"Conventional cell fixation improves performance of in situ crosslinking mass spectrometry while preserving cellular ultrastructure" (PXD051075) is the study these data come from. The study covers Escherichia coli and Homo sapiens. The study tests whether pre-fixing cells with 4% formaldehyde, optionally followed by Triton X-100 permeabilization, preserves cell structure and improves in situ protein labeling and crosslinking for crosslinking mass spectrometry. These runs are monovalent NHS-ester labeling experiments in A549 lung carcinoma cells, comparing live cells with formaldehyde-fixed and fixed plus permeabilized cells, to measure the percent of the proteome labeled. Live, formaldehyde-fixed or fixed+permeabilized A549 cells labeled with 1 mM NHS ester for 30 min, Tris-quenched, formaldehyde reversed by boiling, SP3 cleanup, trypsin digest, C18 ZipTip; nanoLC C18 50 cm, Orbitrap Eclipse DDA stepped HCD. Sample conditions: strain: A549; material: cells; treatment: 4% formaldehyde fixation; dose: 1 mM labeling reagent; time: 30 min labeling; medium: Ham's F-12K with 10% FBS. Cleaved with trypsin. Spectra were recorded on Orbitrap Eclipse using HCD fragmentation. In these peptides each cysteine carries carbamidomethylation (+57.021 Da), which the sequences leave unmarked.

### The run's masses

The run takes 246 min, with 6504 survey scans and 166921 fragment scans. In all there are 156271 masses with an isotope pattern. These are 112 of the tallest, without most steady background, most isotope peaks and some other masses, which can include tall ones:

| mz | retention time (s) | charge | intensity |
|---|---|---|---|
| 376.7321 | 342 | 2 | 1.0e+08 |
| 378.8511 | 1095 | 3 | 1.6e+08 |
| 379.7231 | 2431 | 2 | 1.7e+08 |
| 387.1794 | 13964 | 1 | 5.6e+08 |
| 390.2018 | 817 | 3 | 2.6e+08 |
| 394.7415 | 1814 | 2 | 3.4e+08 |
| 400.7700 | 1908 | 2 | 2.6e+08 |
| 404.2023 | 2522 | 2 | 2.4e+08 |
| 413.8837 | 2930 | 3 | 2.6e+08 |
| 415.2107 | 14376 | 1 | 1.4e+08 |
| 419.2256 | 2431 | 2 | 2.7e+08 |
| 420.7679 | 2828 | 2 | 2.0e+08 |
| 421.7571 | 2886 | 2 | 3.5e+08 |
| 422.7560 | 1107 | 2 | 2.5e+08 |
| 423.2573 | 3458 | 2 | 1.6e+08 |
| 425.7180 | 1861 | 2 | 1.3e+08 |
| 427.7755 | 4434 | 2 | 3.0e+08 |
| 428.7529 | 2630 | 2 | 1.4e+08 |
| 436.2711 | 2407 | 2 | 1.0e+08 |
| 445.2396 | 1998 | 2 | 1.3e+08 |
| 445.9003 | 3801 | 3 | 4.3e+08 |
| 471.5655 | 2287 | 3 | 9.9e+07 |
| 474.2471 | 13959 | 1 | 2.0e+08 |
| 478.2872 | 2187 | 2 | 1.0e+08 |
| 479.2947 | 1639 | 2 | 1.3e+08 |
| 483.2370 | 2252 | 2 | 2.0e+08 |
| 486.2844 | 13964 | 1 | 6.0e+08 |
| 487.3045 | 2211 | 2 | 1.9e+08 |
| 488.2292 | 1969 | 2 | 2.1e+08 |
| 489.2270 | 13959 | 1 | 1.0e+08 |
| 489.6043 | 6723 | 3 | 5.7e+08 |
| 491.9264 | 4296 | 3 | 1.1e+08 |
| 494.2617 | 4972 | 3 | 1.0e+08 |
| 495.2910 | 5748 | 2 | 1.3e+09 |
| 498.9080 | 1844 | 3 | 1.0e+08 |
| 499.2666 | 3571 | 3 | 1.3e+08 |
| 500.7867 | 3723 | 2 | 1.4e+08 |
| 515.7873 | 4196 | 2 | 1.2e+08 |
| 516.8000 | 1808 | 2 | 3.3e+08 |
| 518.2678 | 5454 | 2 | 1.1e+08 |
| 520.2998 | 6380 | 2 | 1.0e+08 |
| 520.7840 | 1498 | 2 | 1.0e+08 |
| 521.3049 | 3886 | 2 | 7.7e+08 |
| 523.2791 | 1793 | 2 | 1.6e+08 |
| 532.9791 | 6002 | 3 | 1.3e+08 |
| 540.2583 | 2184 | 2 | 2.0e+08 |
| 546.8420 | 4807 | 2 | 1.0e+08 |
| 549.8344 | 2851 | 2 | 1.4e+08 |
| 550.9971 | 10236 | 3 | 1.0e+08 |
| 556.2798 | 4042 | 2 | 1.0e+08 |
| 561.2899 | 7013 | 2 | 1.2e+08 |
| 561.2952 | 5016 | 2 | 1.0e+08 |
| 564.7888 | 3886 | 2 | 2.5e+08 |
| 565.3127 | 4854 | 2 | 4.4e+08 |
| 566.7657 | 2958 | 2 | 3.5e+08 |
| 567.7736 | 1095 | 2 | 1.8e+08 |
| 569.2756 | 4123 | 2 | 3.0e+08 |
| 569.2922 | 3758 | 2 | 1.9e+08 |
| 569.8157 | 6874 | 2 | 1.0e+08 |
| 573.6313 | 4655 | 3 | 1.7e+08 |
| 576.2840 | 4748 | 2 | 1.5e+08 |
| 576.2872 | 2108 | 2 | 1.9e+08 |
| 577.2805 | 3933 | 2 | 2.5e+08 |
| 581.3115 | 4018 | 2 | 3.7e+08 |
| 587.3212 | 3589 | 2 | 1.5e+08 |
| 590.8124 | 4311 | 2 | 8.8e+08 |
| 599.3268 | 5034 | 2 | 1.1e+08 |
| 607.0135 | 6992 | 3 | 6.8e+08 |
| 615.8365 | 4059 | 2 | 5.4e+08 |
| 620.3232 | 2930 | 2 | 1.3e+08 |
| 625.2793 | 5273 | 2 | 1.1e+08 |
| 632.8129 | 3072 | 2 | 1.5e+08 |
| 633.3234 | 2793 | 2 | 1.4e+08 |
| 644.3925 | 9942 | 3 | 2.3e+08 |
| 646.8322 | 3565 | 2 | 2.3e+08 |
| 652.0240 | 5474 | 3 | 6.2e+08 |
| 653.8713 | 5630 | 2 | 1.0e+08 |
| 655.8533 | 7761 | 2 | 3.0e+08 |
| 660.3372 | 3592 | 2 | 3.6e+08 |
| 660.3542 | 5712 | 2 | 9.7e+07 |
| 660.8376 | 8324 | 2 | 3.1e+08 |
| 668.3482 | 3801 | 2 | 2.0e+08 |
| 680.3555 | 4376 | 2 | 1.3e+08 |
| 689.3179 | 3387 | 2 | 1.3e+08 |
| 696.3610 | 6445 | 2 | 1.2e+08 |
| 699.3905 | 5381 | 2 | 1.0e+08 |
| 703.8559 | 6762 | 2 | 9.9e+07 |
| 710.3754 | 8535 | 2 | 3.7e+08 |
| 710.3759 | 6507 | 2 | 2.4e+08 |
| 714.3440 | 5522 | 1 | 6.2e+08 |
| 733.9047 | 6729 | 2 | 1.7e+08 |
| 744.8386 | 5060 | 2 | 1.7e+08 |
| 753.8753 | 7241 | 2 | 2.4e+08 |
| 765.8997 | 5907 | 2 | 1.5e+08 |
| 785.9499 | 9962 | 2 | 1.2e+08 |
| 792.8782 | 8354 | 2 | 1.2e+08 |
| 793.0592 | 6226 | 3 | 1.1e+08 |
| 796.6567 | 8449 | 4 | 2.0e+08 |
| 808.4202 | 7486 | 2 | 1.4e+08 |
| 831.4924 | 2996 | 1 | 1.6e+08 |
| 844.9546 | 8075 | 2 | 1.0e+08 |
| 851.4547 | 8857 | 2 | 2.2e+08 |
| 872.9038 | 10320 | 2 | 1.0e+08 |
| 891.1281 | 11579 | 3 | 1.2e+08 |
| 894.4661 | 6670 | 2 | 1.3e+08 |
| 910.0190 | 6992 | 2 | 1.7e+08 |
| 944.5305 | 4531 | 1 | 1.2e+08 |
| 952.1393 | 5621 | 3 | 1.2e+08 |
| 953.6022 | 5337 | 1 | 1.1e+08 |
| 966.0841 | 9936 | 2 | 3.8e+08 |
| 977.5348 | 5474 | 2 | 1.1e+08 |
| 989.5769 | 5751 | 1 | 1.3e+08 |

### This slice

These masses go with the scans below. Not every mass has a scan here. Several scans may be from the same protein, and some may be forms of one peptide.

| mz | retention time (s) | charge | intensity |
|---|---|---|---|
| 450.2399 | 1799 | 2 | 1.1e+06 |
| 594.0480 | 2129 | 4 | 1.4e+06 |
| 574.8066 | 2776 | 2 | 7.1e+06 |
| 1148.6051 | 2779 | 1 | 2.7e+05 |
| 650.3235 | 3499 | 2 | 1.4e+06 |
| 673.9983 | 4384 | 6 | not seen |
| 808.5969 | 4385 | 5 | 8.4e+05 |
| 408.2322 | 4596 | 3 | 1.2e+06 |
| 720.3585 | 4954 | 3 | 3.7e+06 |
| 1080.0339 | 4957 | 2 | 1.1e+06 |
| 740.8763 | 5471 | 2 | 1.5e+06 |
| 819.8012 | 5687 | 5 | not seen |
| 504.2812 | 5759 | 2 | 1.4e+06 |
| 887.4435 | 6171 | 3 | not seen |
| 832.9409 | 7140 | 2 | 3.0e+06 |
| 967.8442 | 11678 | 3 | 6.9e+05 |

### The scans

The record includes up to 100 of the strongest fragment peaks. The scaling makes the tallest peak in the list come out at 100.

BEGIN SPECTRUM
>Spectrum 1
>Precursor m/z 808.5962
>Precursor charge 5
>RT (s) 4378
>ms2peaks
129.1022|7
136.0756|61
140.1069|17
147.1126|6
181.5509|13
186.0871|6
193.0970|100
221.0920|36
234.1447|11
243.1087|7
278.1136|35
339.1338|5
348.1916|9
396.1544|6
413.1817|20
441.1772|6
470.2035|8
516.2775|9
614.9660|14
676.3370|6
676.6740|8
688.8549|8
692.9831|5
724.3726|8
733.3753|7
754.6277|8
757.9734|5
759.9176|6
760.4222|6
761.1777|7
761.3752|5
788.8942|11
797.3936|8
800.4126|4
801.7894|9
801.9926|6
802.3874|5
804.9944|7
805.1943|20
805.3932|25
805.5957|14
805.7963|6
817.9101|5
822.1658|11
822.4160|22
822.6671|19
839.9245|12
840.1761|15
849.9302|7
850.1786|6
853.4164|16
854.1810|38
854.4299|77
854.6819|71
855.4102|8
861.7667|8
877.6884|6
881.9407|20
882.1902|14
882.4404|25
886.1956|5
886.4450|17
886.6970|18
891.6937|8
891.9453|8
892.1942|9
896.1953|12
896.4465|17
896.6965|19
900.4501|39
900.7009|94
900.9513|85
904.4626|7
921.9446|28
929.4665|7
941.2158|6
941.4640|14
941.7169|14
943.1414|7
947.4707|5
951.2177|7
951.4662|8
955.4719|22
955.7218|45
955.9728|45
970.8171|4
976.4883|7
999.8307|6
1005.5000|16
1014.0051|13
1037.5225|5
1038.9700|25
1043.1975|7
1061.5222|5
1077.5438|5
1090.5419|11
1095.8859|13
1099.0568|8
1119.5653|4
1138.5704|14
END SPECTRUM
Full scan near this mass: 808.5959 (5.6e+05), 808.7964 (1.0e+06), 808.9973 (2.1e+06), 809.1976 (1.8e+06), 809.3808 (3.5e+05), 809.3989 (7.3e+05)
Shortlist:
#1 GYGYGQGAGTLSTDKGESLGIK(+56.03)HEEAPGHRPTTNPNASK, strong
From: Cysteine and glycine-rich protein 1 (CSRP1, P21291)
Fragment annotation:
193.0970: a2
136.0756: immonium Y
221.0920: b2
278.1136: b3
805.3932: parent-17^5+ isotope
805.1943: parent-17^5+
413.1817: a4
1005.5000: y28^3+
853.4164: y16^2+
805.5957: parent-17^5+ 2nd isotope
614.9660: y17^3+
1138.5704: y33^3+
1095.8859: y31^3+
1014.0051: y18^2+
234.1447: y2
788.8942: y15^2+
516.2775: y5
688.8549: y13^2+
724.3726: y14^2+
861.7667: y24^3+
676.6740: y18^3+ isotope
804.9944: parent-18^5+
929.4665: y9
1043.1975: y29^3+
129.1022: y1-18
243.1087: internal GQG
976.4883: y27^3+
904.4626: y25^3+
396.1544: internal HEE
147.1126: y1
441.1772: b4
805.7963: parent-17^5+ 3rd isotope
186.0871: internal GAG
676.3370: y18^3+
1119.5653: y32^3+

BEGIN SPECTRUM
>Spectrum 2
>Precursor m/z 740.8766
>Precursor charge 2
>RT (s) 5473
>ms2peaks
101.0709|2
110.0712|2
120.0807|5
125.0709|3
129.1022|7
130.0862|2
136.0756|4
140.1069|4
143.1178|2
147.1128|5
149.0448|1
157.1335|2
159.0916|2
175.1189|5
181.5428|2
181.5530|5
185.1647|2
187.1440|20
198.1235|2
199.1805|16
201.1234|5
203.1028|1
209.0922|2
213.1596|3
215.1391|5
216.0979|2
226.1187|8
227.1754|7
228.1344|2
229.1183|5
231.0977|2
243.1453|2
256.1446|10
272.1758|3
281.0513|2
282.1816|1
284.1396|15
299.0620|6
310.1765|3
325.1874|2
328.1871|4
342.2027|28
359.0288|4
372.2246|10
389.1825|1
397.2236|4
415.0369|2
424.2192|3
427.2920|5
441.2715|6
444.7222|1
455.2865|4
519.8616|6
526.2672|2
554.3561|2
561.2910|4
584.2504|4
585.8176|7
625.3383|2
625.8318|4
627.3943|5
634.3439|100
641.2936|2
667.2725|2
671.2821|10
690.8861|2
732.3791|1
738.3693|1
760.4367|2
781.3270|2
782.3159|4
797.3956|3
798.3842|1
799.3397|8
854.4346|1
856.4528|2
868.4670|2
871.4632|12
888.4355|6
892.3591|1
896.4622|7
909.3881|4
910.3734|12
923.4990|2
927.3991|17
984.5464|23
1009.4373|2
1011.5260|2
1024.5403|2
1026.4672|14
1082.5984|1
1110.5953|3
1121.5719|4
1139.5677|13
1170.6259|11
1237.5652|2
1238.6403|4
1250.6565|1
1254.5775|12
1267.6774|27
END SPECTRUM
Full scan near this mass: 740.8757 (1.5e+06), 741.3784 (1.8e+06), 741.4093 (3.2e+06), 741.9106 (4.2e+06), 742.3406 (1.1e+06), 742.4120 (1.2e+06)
Shortlist:
#1 LLDLVQQSCNYK, very strong
From: NHP2-like protein 1 (SNU13, P55769)
Fragment annotation:
342.2027: b3
927.3991: y7
199.1805: a2
1026.4672: y8
910.3734: y7-17
1254.5775: y10
671.2821: y5
799.3397: y6
227.1754: b2
129.1022: y1-18
441.2715: internal LDLV
147.1128: y1
427.2920: a4
455.2865: b4
328.1871: internal DLV
909.3881: y7-18
584.2504: y4
782.3159: y6-17
136.0756: immonium Y
424.2192: y3
310.1765: y2
130.0862: y1-17
101.0709: immonium Q
554.3561: b5
1009.4373: y8-17
781.3270: y6-18
Probable second peptide in the scan: TIPWLEDRVPQK, 2+, precursor 741.41. Ions: b2 215.1391, y3 372.2246, y5 627.3943, y7 871.4632, y8 984.5464, b8 1011.5260, b9 1110.5953, y9 1170.6259, y10 1267.6774

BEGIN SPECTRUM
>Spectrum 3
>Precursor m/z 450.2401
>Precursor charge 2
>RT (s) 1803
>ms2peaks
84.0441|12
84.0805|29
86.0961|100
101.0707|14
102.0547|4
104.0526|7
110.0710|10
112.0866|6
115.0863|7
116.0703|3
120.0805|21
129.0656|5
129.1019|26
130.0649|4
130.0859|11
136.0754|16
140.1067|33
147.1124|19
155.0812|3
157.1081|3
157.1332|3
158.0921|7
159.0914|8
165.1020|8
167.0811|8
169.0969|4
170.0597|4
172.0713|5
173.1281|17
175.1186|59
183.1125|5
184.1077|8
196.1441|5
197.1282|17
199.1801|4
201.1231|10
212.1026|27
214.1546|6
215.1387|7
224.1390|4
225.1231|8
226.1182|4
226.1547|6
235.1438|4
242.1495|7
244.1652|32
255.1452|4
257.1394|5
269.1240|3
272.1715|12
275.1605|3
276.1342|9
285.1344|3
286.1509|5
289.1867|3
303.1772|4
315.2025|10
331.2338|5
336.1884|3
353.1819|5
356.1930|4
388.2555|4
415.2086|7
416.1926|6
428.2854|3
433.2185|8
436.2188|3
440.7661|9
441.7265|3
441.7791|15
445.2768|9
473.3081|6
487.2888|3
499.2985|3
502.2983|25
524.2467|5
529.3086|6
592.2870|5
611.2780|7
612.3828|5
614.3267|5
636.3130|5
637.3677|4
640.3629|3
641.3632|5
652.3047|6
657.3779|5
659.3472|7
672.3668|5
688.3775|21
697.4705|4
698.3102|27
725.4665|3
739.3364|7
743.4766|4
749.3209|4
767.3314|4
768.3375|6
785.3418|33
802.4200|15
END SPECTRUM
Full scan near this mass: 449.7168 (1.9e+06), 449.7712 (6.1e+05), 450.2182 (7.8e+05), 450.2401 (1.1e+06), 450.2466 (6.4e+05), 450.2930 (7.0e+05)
Shortlist:
#1 PNWGGGK(+56.03)K, strong
From: Cysteine and glycine-rich protein 1 (CSRP1, P21291)
Fragment annotation:
84.0805: immonium K-17
212.1026: b2
129.1019: y1-18
502.2983: y5
688.3775: y6
147.1124: y1
802.4200: y7
130.0859: y1-17
445.2768: y4
159.0914: immonium W
184.1077: a2
331.2338: y2
388.2555: y3
441.7265: parent-17^2+

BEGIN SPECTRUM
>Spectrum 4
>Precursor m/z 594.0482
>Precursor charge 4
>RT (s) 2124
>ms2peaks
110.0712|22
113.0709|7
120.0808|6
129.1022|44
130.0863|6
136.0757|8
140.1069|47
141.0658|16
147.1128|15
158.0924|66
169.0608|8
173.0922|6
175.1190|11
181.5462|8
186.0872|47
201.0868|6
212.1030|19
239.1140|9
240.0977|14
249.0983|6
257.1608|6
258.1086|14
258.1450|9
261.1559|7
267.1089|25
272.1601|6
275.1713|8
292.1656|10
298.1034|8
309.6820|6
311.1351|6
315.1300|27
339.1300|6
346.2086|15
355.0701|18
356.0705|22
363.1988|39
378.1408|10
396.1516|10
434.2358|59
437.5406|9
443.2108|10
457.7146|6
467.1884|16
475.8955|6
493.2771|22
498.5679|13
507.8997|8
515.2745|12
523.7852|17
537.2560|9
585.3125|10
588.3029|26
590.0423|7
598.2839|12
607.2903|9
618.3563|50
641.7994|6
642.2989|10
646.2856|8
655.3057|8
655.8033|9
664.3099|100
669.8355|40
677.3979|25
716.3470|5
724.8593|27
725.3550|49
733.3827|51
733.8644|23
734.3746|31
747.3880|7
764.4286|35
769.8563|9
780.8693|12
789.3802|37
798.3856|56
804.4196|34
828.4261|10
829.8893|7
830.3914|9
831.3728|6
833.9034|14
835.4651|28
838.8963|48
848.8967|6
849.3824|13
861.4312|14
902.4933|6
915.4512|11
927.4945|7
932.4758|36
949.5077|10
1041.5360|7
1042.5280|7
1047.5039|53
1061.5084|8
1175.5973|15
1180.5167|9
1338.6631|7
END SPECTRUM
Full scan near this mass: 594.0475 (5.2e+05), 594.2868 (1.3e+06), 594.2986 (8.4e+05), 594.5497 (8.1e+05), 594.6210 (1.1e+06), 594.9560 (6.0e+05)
Shortlist:
#1 HEEAPGHRPTTNPNASK(+56.03)FAQK, strong
From: Cysteine and glycine-rich protein 1 (CSRP1, P21291)
Fragment annotation:
664.3099: b12^2+
129.1022: y1-18
932.4758: y8-17
764.4286: y6
835.4651: y7
677.3979: y5
267.1089: b2
493.2771: y4
110.0712: immonium H
523.7852: y9^2+
467.1884: b4
147.1128: y1
346.2086: y3
598.2839: b11-18^2+
515.2745: y9-17^2+
949.5077: y8
378.1408: b3-18
396.1516: b3
443.2108: b12^3+
655.8033: b12-17^2+
607.2903: b11^2+
769.8563: b14^2+
258.1450: y2-17
239.1140: a2
537.2560: b15^3+
275.1713: y2
655.3057: b12-18^2+
257.1608: y2-18
120.0808: immonium F
249.0983: b2-18
457.7146: b8^2+
848.8967: b16^2+
311.1351: b6^2+
130.0863: y1-17

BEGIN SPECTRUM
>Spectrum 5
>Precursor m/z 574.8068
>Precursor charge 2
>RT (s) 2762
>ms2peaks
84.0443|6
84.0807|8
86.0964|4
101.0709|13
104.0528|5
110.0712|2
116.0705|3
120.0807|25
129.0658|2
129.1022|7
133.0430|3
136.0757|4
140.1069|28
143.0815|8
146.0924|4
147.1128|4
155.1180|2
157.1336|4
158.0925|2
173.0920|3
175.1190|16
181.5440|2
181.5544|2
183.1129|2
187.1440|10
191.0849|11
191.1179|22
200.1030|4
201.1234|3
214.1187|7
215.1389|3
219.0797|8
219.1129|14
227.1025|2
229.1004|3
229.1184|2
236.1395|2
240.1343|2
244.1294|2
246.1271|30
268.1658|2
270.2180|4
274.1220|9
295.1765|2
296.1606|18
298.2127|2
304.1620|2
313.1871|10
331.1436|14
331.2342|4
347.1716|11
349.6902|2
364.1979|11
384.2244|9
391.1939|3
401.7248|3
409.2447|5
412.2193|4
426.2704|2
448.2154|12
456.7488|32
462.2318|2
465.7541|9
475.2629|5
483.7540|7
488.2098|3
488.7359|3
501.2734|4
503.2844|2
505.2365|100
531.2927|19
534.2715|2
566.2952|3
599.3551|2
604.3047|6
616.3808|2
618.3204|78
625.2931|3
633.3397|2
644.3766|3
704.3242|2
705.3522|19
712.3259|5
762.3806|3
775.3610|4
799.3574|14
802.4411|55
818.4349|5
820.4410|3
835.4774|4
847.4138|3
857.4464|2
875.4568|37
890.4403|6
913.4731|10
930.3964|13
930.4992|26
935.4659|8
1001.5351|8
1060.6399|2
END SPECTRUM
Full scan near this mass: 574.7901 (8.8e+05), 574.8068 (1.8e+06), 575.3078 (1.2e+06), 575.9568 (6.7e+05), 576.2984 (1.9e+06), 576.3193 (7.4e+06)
Shortlist:
#1 FAQK(+56.03)IGGSER, strong
From: Cysteine and glycine-rich protein 1 (CSRP1, P21291)
Fragment annotation:
505.2365: y5
618.3204: y6
802.4411: y7
456.7488: y8-18^2+
930.4992: y8
120.0807: immonium F
191.1179: a2
531.2927: b4
175.1190: y1
219.1129: b2
101.0709: immonium Q
448.2154: y4
347.1716: b3
913.4731: y8-17
313.1871: internal QK(+56.03)
465.7541: y8^2+
384.2244: internal AQK(+56.03)
1001.5351: y9
84.0443: immonium E-18
86.0964: immonium L/I
200.1030: internal AQ
270.2180: internal K(+56.03)I-28
501.2734: y9^2+
644.3766: b5
391.1939: y3
488.2098: y5-17
401.7248: y7^2+
566.2952: parent-17^2+
616.3808: a5
426.2704: internal QK(+56.03)I
304.1620: y2
158.0925: y1-17
298.2127: internal K(+56.03)I

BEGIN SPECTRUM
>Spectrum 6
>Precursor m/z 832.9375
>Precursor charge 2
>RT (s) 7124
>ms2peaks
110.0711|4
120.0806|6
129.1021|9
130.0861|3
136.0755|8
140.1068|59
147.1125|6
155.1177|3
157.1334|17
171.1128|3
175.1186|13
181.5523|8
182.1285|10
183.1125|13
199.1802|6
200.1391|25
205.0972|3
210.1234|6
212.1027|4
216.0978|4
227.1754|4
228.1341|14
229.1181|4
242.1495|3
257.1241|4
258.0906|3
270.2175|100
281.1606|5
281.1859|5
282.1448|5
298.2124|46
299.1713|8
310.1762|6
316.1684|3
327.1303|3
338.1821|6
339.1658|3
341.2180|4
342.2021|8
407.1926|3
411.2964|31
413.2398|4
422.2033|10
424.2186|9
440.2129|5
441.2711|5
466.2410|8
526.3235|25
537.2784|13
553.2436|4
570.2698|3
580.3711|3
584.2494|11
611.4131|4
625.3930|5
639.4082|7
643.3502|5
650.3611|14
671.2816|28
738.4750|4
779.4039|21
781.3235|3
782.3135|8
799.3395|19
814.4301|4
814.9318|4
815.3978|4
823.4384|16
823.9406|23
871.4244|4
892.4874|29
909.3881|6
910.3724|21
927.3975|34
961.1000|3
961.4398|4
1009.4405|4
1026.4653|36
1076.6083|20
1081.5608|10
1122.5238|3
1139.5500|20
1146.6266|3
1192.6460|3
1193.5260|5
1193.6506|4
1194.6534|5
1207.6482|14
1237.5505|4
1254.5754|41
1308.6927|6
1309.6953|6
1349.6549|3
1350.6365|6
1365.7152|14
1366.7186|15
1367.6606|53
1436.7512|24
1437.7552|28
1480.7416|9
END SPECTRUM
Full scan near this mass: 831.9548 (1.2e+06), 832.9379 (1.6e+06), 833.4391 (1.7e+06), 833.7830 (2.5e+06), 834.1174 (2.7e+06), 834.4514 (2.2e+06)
Relative to scan 2, the neutral mass is about 184.12 Da heavier. Recurring here: scan 2's y2, y3, y4, y5, y6, y7, y8 and y10. Shifted by that mass: scan 2's b2 to 411.2964 (b3 here), b3 to 526.3235 (b4 here), b4 to 639.4082 (b5 here), b5 to 738.4750 (b6 here).
Shortlist:
#1 K(+56.03)LLDLVQQSCNYK, strong
From: NHP2-like protein 1 (SNU13, P55769)
Fragment annotation:
270.2175: a2
1367.6606: y11
298.2124: b2
1254.5754: y10
1026.4653: y8
927.3975: y7
411.2964: b3
671.2816: y5
526.3235: b4
200.1391: internal VQ-28
910.3724: y7-17
1139.5500: y9
799.3395: y6
157.1334: a1
228.1341: internal VQ
584.2494: y4
424.2186: y3
129.1021: y1-18
1480.7416: y12
782.3135: y6-17
342.2021: internal LLD
136.0755: immonium Y
639.4082: b5
199.1802: internal LL-28
147.1125: y1
909.3881: y7-18
310.1762: y2
1350.6365: y11-17
281.1859: b2-17
441.2711: internal LDLV
1237.5505: y10-17
227.1754: internal LL
611.4131: a5
257.1241: internal QQ
229.1181: internal LD
216.0978: internal QS
1009.4405: y8-17
341.2180: internal LVQ
738.4750: b6
1122.5238: y9-17
407.1926: y3-17
130.0861: y1-17
1349.6549: y11-18
781.3235: y6-18

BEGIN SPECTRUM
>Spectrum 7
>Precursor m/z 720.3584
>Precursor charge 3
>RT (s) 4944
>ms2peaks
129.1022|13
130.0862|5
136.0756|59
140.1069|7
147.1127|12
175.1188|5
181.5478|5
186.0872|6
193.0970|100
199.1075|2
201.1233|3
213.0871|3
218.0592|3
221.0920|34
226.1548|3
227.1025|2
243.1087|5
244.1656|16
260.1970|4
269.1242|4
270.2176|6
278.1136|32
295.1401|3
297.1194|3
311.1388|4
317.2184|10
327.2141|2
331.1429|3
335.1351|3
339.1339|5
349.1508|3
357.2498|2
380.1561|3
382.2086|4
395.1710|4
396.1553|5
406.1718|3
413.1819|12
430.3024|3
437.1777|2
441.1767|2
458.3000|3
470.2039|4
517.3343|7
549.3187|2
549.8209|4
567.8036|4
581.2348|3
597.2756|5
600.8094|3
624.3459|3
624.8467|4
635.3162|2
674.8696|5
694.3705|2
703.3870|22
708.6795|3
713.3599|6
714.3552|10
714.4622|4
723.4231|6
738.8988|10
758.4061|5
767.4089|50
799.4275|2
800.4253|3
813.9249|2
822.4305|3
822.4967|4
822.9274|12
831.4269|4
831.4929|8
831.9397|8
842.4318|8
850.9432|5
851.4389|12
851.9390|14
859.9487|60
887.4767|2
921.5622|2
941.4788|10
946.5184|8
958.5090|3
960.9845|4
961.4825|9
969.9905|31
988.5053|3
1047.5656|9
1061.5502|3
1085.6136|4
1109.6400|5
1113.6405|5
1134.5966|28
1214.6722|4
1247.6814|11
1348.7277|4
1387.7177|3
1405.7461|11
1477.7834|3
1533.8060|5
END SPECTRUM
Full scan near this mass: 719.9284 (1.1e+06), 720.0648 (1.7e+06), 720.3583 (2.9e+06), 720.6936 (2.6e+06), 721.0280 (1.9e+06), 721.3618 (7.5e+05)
Compared with scan 1, this peptide measures about 1879.89 Da lighter. The peaks in common include that scan's b2, b3, b4 and y1.
Shortlist:
#1 GYGYGQGAGTLSTDKGESLGIK, very strong
From: Cysteine and glycine-rich protein 1 (CSRP1, P21291)
Fragment annotation:
193.0970: a2
859.9487: y18^2+
136.0756: immonium Y
767.4089: y16^2+
221.0920: b2
278.1136: b3
969.9905: y20^2+
1134.5966: y11
851.9390: y18-17^2+ isotope
129.1022: y1-18
147.1127: y1
822.9274: y17-17^2+
413.1819: a4
851.4389: y18-17^2+
1247.6814: y12
1405.7461: y14
317.2184: y3
738.8988: y15^2+
941.4788: y19^2+
714.3552: parent-18^3+
1047.5656: y10
961.4825: y20-17^2+
831.4929: y8
946.5184: y9
517.3343: y5
186.0872: internal GQ
1533.8060: y16
130.0862: y1-17
243.1087: internal GQG
850.9432: y18-18^2+
758.4061: y16-18^2+
674.8696: y13^2+
567.8036: y11^2+
260.1970: y2
1348.7277: y13
960.9845: y20-18^2+
624.8467: y12^2+ isotope
624.3459: y12^2+
822.4305: y17-18^2+
406.1718: internal GYGQ
430.3024: y4
349.1508: internal YGQ
201.1233: internal LS
694.3705: y14-18^2+
441.1767: b4

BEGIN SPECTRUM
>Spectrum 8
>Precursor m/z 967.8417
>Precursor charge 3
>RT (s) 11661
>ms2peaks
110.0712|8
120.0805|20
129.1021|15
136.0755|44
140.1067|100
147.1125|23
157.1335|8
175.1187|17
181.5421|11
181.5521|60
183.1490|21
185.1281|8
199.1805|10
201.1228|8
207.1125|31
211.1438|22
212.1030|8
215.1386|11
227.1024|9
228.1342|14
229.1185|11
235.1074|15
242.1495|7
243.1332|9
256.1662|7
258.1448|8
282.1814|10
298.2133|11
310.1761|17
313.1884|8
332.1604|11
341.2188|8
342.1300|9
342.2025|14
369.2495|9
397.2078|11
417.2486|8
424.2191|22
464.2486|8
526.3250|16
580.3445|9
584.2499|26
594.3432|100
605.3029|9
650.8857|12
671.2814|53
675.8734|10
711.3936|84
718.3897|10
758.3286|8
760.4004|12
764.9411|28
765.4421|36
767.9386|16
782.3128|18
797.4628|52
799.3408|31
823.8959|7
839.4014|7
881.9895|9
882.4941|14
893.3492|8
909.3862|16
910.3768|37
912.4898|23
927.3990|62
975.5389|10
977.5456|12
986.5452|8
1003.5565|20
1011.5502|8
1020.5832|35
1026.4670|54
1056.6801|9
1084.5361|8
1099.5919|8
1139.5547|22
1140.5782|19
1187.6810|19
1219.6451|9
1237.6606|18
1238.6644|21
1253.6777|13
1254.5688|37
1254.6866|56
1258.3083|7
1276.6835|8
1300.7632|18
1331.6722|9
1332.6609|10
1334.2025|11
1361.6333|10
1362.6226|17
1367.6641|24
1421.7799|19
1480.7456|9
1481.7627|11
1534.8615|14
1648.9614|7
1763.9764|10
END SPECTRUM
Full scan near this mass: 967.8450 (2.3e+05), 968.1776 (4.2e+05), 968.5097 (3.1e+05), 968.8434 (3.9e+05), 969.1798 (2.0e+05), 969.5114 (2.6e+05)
Against scan 6, this peptide measures about 1236.64 Da heavier. Recurring here: scan 6's y5, y6, y7, y8, y9, y10, y11 and y12. Moved by the same mass: scan 6's b2 to 1534.8615 (b13 here).
Shortlist:
#1 AYPLADAHLTK(+56.03)K(+56.03)LLDLVQQSCNYK, strong
From: NHP2-like protein 1 (SNU13, P55769)
Fragment annotation:
711.3936: b12^2+
927.3990: y7
1026.4670: y8
671.2814: y5
136.0755: immonium Y
910.3768: y7-17
1254.5688: y10
207.1125: a2
799.3408: y6
584.2499: y4
1367.6641: y11
147.1125: y1
1139.5547: y9
424.2191: y3
1238.6644: b11 isotope
1421.7799: b12
1237.6606: b11
782.3128: y6-17
310.1761: y2
767.9386: b13^2+
526.3250: internal K(+56.03)LLD
909.3862: y7-18
129.1021: y1-18
235.1074: b2
1534.8615: b13
882.4941: b15^2+ isotope
342.2025: internal LLD
1334.2025: y22^2+
332.1604: b3
397.2078: internal PLAD
282.1814: internal PLA
1219.6451: b11-18
1480.7456: y12
605.3029: internal PLADAH
881.9895: b15^2+
1276.6835: y21-18^2+
341.2188: internal LVQ
110.0712: immonium H
839.4014: b8

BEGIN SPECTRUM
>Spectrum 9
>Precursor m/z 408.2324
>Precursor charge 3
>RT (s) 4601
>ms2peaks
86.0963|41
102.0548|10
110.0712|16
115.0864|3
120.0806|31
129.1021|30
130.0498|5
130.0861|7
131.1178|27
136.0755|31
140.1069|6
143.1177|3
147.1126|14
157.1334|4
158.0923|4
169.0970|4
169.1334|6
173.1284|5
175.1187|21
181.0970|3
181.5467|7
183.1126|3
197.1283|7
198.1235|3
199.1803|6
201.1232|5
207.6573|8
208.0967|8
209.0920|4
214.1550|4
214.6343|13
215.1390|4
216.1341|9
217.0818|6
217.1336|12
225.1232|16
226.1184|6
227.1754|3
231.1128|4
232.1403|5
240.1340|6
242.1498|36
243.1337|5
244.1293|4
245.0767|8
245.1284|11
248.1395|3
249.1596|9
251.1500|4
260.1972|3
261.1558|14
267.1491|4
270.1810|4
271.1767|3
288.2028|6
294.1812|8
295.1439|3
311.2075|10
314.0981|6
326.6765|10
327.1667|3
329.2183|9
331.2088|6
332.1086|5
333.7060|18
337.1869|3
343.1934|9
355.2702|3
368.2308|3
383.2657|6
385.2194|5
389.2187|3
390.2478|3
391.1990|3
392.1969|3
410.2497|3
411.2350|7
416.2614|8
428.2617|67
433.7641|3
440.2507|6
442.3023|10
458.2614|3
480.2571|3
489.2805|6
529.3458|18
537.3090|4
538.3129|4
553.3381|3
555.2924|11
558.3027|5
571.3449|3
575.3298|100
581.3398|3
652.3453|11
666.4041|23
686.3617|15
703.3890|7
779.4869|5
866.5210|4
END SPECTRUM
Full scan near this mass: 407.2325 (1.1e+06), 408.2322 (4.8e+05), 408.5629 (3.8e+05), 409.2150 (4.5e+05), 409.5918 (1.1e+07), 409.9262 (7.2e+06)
Shortlist:
#1 SKLIEPFFNK, very strong
From: Poly(A)-specific ribonuclease PARN (PARN, O95453)
Fragment annotation:
86.0963: immonium L/I
120.0806: immonium F
129.1021: y1-18
261.1558: y2
147.1126: y1
555.2924: y4
652.3453: y5
442.3023: b4
326.6765: y5^2+
311.2075: b3-18
102.0548: immonium E
329.2183: b3
216.1341: b2
130.0861: y1-17
244.1293: y2-17
571.3449: b5
553.3381: b5-18
391.1990: y6^2+
198.1235: b2-18

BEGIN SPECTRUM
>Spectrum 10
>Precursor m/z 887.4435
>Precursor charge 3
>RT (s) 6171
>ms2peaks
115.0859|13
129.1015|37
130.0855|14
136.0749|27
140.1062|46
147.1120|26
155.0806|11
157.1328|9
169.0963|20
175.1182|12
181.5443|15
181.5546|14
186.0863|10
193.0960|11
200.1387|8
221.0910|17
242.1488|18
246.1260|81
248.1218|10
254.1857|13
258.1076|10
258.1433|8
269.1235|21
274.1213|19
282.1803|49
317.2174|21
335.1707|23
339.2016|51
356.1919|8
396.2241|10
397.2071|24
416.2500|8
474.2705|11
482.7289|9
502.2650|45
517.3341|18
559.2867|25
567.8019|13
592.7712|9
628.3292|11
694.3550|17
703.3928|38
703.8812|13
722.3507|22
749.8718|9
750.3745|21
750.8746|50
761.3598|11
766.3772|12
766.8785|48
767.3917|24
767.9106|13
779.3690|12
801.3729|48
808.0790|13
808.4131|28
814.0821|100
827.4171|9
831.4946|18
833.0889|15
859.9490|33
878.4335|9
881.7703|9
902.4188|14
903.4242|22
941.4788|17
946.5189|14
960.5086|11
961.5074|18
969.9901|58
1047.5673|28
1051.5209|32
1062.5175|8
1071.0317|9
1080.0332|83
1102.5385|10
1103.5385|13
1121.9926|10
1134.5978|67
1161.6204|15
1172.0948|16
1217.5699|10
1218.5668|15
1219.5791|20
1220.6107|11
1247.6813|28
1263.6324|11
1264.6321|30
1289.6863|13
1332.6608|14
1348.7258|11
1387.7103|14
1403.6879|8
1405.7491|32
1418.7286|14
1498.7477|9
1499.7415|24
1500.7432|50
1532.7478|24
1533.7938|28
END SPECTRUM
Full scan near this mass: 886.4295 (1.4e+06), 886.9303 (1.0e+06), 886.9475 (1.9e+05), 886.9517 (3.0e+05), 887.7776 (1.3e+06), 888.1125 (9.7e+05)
Compared with scan 7, the neutral mass is about 501.26 Da heavier. Recurring here: that scan's y11, y11^2+, y12, y13, y14, y18^2+, y19^2+ and y20^2+. Moved by the same mass: that scan's b2 to 722.3507 (b6 here), b3 to 779.3690 (b7 here).
Shortlist:
#1 YGPK(+56.03)GYGYGQGAGTLSTDKGESLGIK, strong
From: Cysteine and glycine-rich protein 1 (CSRP1, P21291)
Fragment annotation:
814.0821: y24^3+
1080.0332: y22^2+
1134.5978: y11
969.9901: y20^2+
339.2016: internal GPK(+56.03)
502.2650: b4
703.3928: y7
129.1015: y1-18
859.9490: y18^2+
1405.7491: y14
1051.5209: y21^2+
1247.6813: y12
1047.5673: y10
136.0749: immonium Y
147.1120: y1
559.2867: b5
722.3507: b6
317.2174: y3
517.3341: y5
831.4946: y8
941.4788: y19^2+
221.0910: b2
694.3550: a6
1172.0948: y23^2+
833.0889: y25^3+
946.5189: y9
130.0855: y1-17
567.8019: y11^2+
779.3690: b7
474.2705: a4
193.0960: a2
761.3598: b7-18
1220.6107: y24^2+
1348.7258: y13
186.0863: internal GAG
396.2241: internal GPK(+56.03)G
592.7712: b11^2+
1071.0317: y22-18^2+
881.7703: parent-17^3+
258.1433: internal SLG
416.2500: y8^2+

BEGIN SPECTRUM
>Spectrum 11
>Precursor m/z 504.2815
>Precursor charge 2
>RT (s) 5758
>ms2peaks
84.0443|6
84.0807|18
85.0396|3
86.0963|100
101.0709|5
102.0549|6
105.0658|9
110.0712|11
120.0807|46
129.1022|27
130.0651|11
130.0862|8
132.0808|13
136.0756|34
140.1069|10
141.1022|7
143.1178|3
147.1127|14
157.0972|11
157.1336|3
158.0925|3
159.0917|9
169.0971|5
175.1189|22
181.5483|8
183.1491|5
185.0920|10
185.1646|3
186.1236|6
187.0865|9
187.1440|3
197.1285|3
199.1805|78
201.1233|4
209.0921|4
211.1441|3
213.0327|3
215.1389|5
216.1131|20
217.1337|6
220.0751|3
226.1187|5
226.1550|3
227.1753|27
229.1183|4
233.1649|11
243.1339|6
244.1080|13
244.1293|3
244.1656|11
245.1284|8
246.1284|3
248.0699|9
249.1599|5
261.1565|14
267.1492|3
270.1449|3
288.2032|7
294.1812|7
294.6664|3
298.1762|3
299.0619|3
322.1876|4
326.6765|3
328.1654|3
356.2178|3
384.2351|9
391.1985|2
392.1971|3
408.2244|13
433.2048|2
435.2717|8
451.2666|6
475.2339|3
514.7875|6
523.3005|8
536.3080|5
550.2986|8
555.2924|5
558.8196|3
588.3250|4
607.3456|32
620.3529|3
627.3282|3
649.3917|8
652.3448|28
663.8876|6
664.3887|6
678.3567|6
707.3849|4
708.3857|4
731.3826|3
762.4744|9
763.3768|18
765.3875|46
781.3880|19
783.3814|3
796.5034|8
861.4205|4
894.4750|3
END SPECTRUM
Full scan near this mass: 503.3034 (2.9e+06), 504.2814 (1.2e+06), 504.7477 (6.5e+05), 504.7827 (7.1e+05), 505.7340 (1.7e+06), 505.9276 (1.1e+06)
Against scan 9, the neutral mass is about 215.13 Da lighter. The peaks in common include that scan's y1, y2, y4, y5, y5^2+ and y6^2+. Moved by the same mass: scan 9's b4 to 227.1753 (b2 here), b5 to 356.2178 (b3 here).
Shortlist:
#1 LIEPFFNK, very strong
From: Poly(A)-specific ribonuclease PARN (PARN, O95453)
Fragment annotation:
86.0963: immonium L/I
199.1805: a2
120.0807: immonium F
652.3448: y5
129.1022: y1-18
227.1753: b2
781.3880: y6
763.3768: y6-18
84.0807: immonium K-17
147.1127: y1
261.1565: y2
408.2244: y3
130.0862: y1-17
102.0549: immonium E
84.0443: immonium E-18
555.2924: y4
356.2178: b3
894.4750: y7
392.1971: internal PFF
244.1293: y2-17
326.6765: y5^2+
391.1985: y6^2+

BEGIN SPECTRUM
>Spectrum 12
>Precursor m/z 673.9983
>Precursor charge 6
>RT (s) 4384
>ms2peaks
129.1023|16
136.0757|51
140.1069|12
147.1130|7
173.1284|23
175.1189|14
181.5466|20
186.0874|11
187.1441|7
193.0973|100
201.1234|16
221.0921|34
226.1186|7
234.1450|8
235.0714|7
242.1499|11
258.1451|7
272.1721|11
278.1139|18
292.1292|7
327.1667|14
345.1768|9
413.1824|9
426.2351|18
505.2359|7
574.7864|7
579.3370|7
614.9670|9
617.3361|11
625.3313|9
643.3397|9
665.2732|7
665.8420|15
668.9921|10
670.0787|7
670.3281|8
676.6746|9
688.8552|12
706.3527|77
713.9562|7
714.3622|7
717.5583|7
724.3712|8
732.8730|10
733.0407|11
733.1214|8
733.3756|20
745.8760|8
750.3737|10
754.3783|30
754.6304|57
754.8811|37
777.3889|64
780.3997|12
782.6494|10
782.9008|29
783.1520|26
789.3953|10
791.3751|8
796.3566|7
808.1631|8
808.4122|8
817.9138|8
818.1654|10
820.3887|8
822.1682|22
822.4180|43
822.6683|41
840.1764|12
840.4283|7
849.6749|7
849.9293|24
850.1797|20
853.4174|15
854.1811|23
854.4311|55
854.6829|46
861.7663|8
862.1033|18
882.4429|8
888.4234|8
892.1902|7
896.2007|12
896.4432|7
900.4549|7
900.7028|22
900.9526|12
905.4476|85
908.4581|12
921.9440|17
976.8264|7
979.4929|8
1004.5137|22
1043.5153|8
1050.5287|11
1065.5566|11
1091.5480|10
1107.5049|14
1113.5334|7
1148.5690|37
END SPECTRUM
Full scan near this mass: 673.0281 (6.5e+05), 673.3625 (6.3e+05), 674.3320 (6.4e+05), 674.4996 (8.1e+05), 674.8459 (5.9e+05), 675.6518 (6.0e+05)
Shortlist:
#1 GYGYGQGAGTLSTDKGESLGIK(+56.03)HEEAPGHRPTTNPNASK, very weak
#2 GYGYGQGAGTLSTDK(+56.03)GESLGIKHEEAPGHRPTTNPNASK, very weak
From: Cysteine and glycine-rich protein 1 (CSRP1, P21291), if the peptide is right
Fragment annotation under the best match:
193.0973: a2
136.0757: immonium Y
221.0921: b2
278.1139: b3
862.1033: y24^3+ isotope
129.1023: y1-18
853.4174: y16^2+
688.8552: y13^2+
614.9670: y17^3+
861.7663: y24^3+
888.4234: b26^3+
724.3712: y14^2+
234.1450: y2
147.1130: y1
665.2732: b7-18

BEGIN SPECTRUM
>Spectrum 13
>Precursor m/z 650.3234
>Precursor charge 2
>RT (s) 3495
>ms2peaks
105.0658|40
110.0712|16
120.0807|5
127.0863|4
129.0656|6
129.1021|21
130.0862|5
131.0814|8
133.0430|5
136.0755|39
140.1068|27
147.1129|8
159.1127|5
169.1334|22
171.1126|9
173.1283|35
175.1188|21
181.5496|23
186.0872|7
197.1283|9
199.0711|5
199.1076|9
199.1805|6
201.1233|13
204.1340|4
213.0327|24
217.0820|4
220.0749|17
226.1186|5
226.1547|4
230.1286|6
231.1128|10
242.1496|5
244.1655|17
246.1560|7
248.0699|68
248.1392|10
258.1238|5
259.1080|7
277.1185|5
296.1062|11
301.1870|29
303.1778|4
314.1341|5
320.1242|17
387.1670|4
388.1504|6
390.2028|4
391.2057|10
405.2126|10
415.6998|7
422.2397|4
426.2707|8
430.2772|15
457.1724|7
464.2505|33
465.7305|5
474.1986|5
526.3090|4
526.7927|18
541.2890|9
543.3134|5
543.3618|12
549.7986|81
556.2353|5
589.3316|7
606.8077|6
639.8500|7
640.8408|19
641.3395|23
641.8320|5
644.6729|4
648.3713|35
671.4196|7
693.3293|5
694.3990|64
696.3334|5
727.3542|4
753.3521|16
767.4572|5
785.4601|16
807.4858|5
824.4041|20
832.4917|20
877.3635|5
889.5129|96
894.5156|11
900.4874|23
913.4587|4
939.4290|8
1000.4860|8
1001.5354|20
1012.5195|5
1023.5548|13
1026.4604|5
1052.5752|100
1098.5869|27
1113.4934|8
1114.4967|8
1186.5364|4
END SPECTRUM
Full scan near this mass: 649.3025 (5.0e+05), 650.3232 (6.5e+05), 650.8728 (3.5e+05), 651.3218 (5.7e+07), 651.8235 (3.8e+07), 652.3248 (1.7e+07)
Shortlist:
#1 SCYGK(+56.03)K(+56.03)YGPK, strong
From: Cysteine and glycine-rich protein 1 (CSRP1, P21291) (or a close relative)
Fragment annotation:
1052.5752: y8
889.5129: y7
248.0699: b2
136.0755: immonium Y
648.3713: y5
464.2505: y4
301.1870: y3
129.1021: y1-18
832.4917: y6
526.7927: y8^2+
220.0749: a2
244.1655: y2
405.2126: internal YGK(+56.03)
426.2707: internal GK(+56.03)K(+56.03)
147.1129: y1
589.3316: internal YGK(+56.03)K(+56.03)
606.8077: y9^2+
133.0430: immonium C(cam)
130.0862: y1-17
226.1547: y2-18

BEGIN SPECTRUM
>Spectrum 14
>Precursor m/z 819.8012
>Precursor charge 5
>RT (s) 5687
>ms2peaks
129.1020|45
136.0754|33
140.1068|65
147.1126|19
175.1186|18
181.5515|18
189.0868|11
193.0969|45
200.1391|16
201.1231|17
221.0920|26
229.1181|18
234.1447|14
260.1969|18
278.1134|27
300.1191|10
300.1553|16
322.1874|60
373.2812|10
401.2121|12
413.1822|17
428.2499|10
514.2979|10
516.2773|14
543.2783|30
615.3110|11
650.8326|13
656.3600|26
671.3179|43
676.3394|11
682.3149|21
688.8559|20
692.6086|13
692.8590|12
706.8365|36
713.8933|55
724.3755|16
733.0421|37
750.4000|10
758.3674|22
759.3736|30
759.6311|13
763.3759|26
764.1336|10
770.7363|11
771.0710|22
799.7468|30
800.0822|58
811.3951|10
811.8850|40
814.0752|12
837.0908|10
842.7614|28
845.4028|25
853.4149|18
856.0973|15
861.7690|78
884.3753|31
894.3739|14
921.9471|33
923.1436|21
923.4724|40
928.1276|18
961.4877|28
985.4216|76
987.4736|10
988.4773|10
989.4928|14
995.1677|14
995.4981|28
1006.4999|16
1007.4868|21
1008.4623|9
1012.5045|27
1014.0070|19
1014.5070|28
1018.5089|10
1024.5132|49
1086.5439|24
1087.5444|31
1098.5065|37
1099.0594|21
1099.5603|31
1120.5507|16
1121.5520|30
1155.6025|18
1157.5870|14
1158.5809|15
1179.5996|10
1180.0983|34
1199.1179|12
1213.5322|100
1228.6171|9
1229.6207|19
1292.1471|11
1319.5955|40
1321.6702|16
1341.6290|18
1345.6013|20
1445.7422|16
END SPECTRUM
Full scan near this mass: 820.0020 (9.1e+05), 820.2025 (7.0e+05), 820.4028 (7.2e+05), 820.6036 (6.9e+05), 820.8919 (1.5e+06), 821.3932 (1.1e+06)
Relative to scan 1, the neutral mass is about 56.03 Da heavier. Shared peaks include scan 1's y2, y5, y13^2+, y14^2+, y16^2+, y18^2+, y18^3+ and y24^3+. Moved by the same mass, divided by the ion's charge: scan 1's y25^3+ to 923.1436, y27^3+ to 995.1677.
Shortlist:
#1 GYGYGQGAGTLSTDK(+56.03)GESLGIK(+56.03)HEEAPGHRPTTNPNASK, moderate
From: Cysteine and glycine-rich protein 1 (CSRP1, P21291), if the peptide is right
Fragment annotation:
861.7690: y24^3+
800.0822: y22^3+ isotope
129.1020: y1-18
193.0969: a2
923.4724: y25^3+ isotope
733.0421: y20^3+
921.9471: y17^2+
136.0754: immonium Y
1099.5603: y20^2+ isotope
799.7468: y22^3+
1014.5070: y18^2+ isotope
842.7614: y23^3+
961.4877: y26^3+
995.4981: y27^3+ isotope
278.1134: b3
221.0920: b2
771.0710: y21^3+ isotope
923.1436: y25^3+
1099.0594: y20^2+
688.8559: y13^2+
147.1126: y1
1014.0070: y18^2+
853.4149: y16^2+
1155.6025: y21^2+
300.1553: internal PTT
724.3755: y14^2+
995.1677: y27^3+
894.3739: b10-18
234.1447: y2
516.2773: y5
401.2121: y4-18
1199.1179: y22^2+
770.7363: y21^3+
676.3394: y18^3+
1292.1471: y24^2+

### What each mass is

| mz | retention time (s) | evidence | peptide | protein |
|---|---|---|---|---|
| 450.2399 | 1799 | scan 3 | PNWGGGK(+56.03)K | CSRP1 |
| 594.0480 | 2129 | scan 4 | HEEAPGHRPTTNPNASK(+56.03)FAQK | CSRP1 |
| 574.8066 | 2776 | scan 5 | FAQK(+56.03)IGGSER | CSRP1 |
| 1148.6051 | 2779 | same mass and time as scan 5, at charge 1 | FAQK(+56.03)IGGSER | CSRP1 |
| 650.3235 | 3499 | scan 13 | SCYGK(+56.03)K(+56.03)YGPK | CSRP1 (or a close relative) |
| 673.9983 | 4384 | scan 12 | GYGYGQGAGTLSTDKGESLGIK(+56.03)HEEAPGHRPTTNPNASK (only a guess) | CSRP1, if the peptide is right |
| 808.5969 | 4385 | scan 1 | GYGYGQGAGTLSTDKGESLGIK(+56.03)HEEAPGHRPTTNPNASK | CSRP1 |
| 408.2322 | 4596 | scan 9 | SKLIEPFFNK | PARN |
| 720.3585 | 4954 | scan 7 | GYGYGQGAGTLSTDKGESLGIK | CSRP1 |
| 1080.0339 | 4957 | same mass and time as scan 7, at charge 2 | GYGYGQGAGTLSTDKGESLGIK | CSRP1 |
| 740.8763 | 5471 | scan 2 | LLDLVQQSCNYK | SNU13 |
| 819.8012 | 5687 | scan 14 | GYGYGQGAGTLSTDK(+56.03)GESLGIK(+56.03)HEEAPGHRPTTNPNASK (uncertain) | CSRP1, if the peptide is right |
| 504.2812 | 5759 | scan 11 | LIEPFFNK | PARN |
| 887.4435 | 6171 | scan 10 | YGPK(+56.03)GYGYGQGAGTLSTDKGESLGIK | CSRP1 |
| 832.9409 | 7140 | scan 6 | K(+56.03)LLDLVQQSCNYK | SNU13 |
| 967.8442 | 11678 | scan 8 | AYPLADAHLTK(+56.03)K(+56.03)LLDLVQQSCNYK | SNU13 |

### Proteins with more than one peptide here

- Scans 1, 3, 4, 5, 7, 10 and 13: 7 peptides of Cysteine and glycine-rich protein 1 (CSRP1, P21291). These scans cover residues 2-9 and 60-118 of its 193 residues. 1 of the peptides could also come from a close relative. Scans 12 and 14 may belong here too.
- Scans 2, 6 and 8: 3 peptides of NHP2-like protein 1 (SNU13, P55769). These scans cover residues 10-33 of its 128 residues.
- Scans 9 and 11: 2 peptides of Poly(A)-specific ribonuclease PARN (PARN, O95453). These scans cover residues 412-421 of its 639 residues.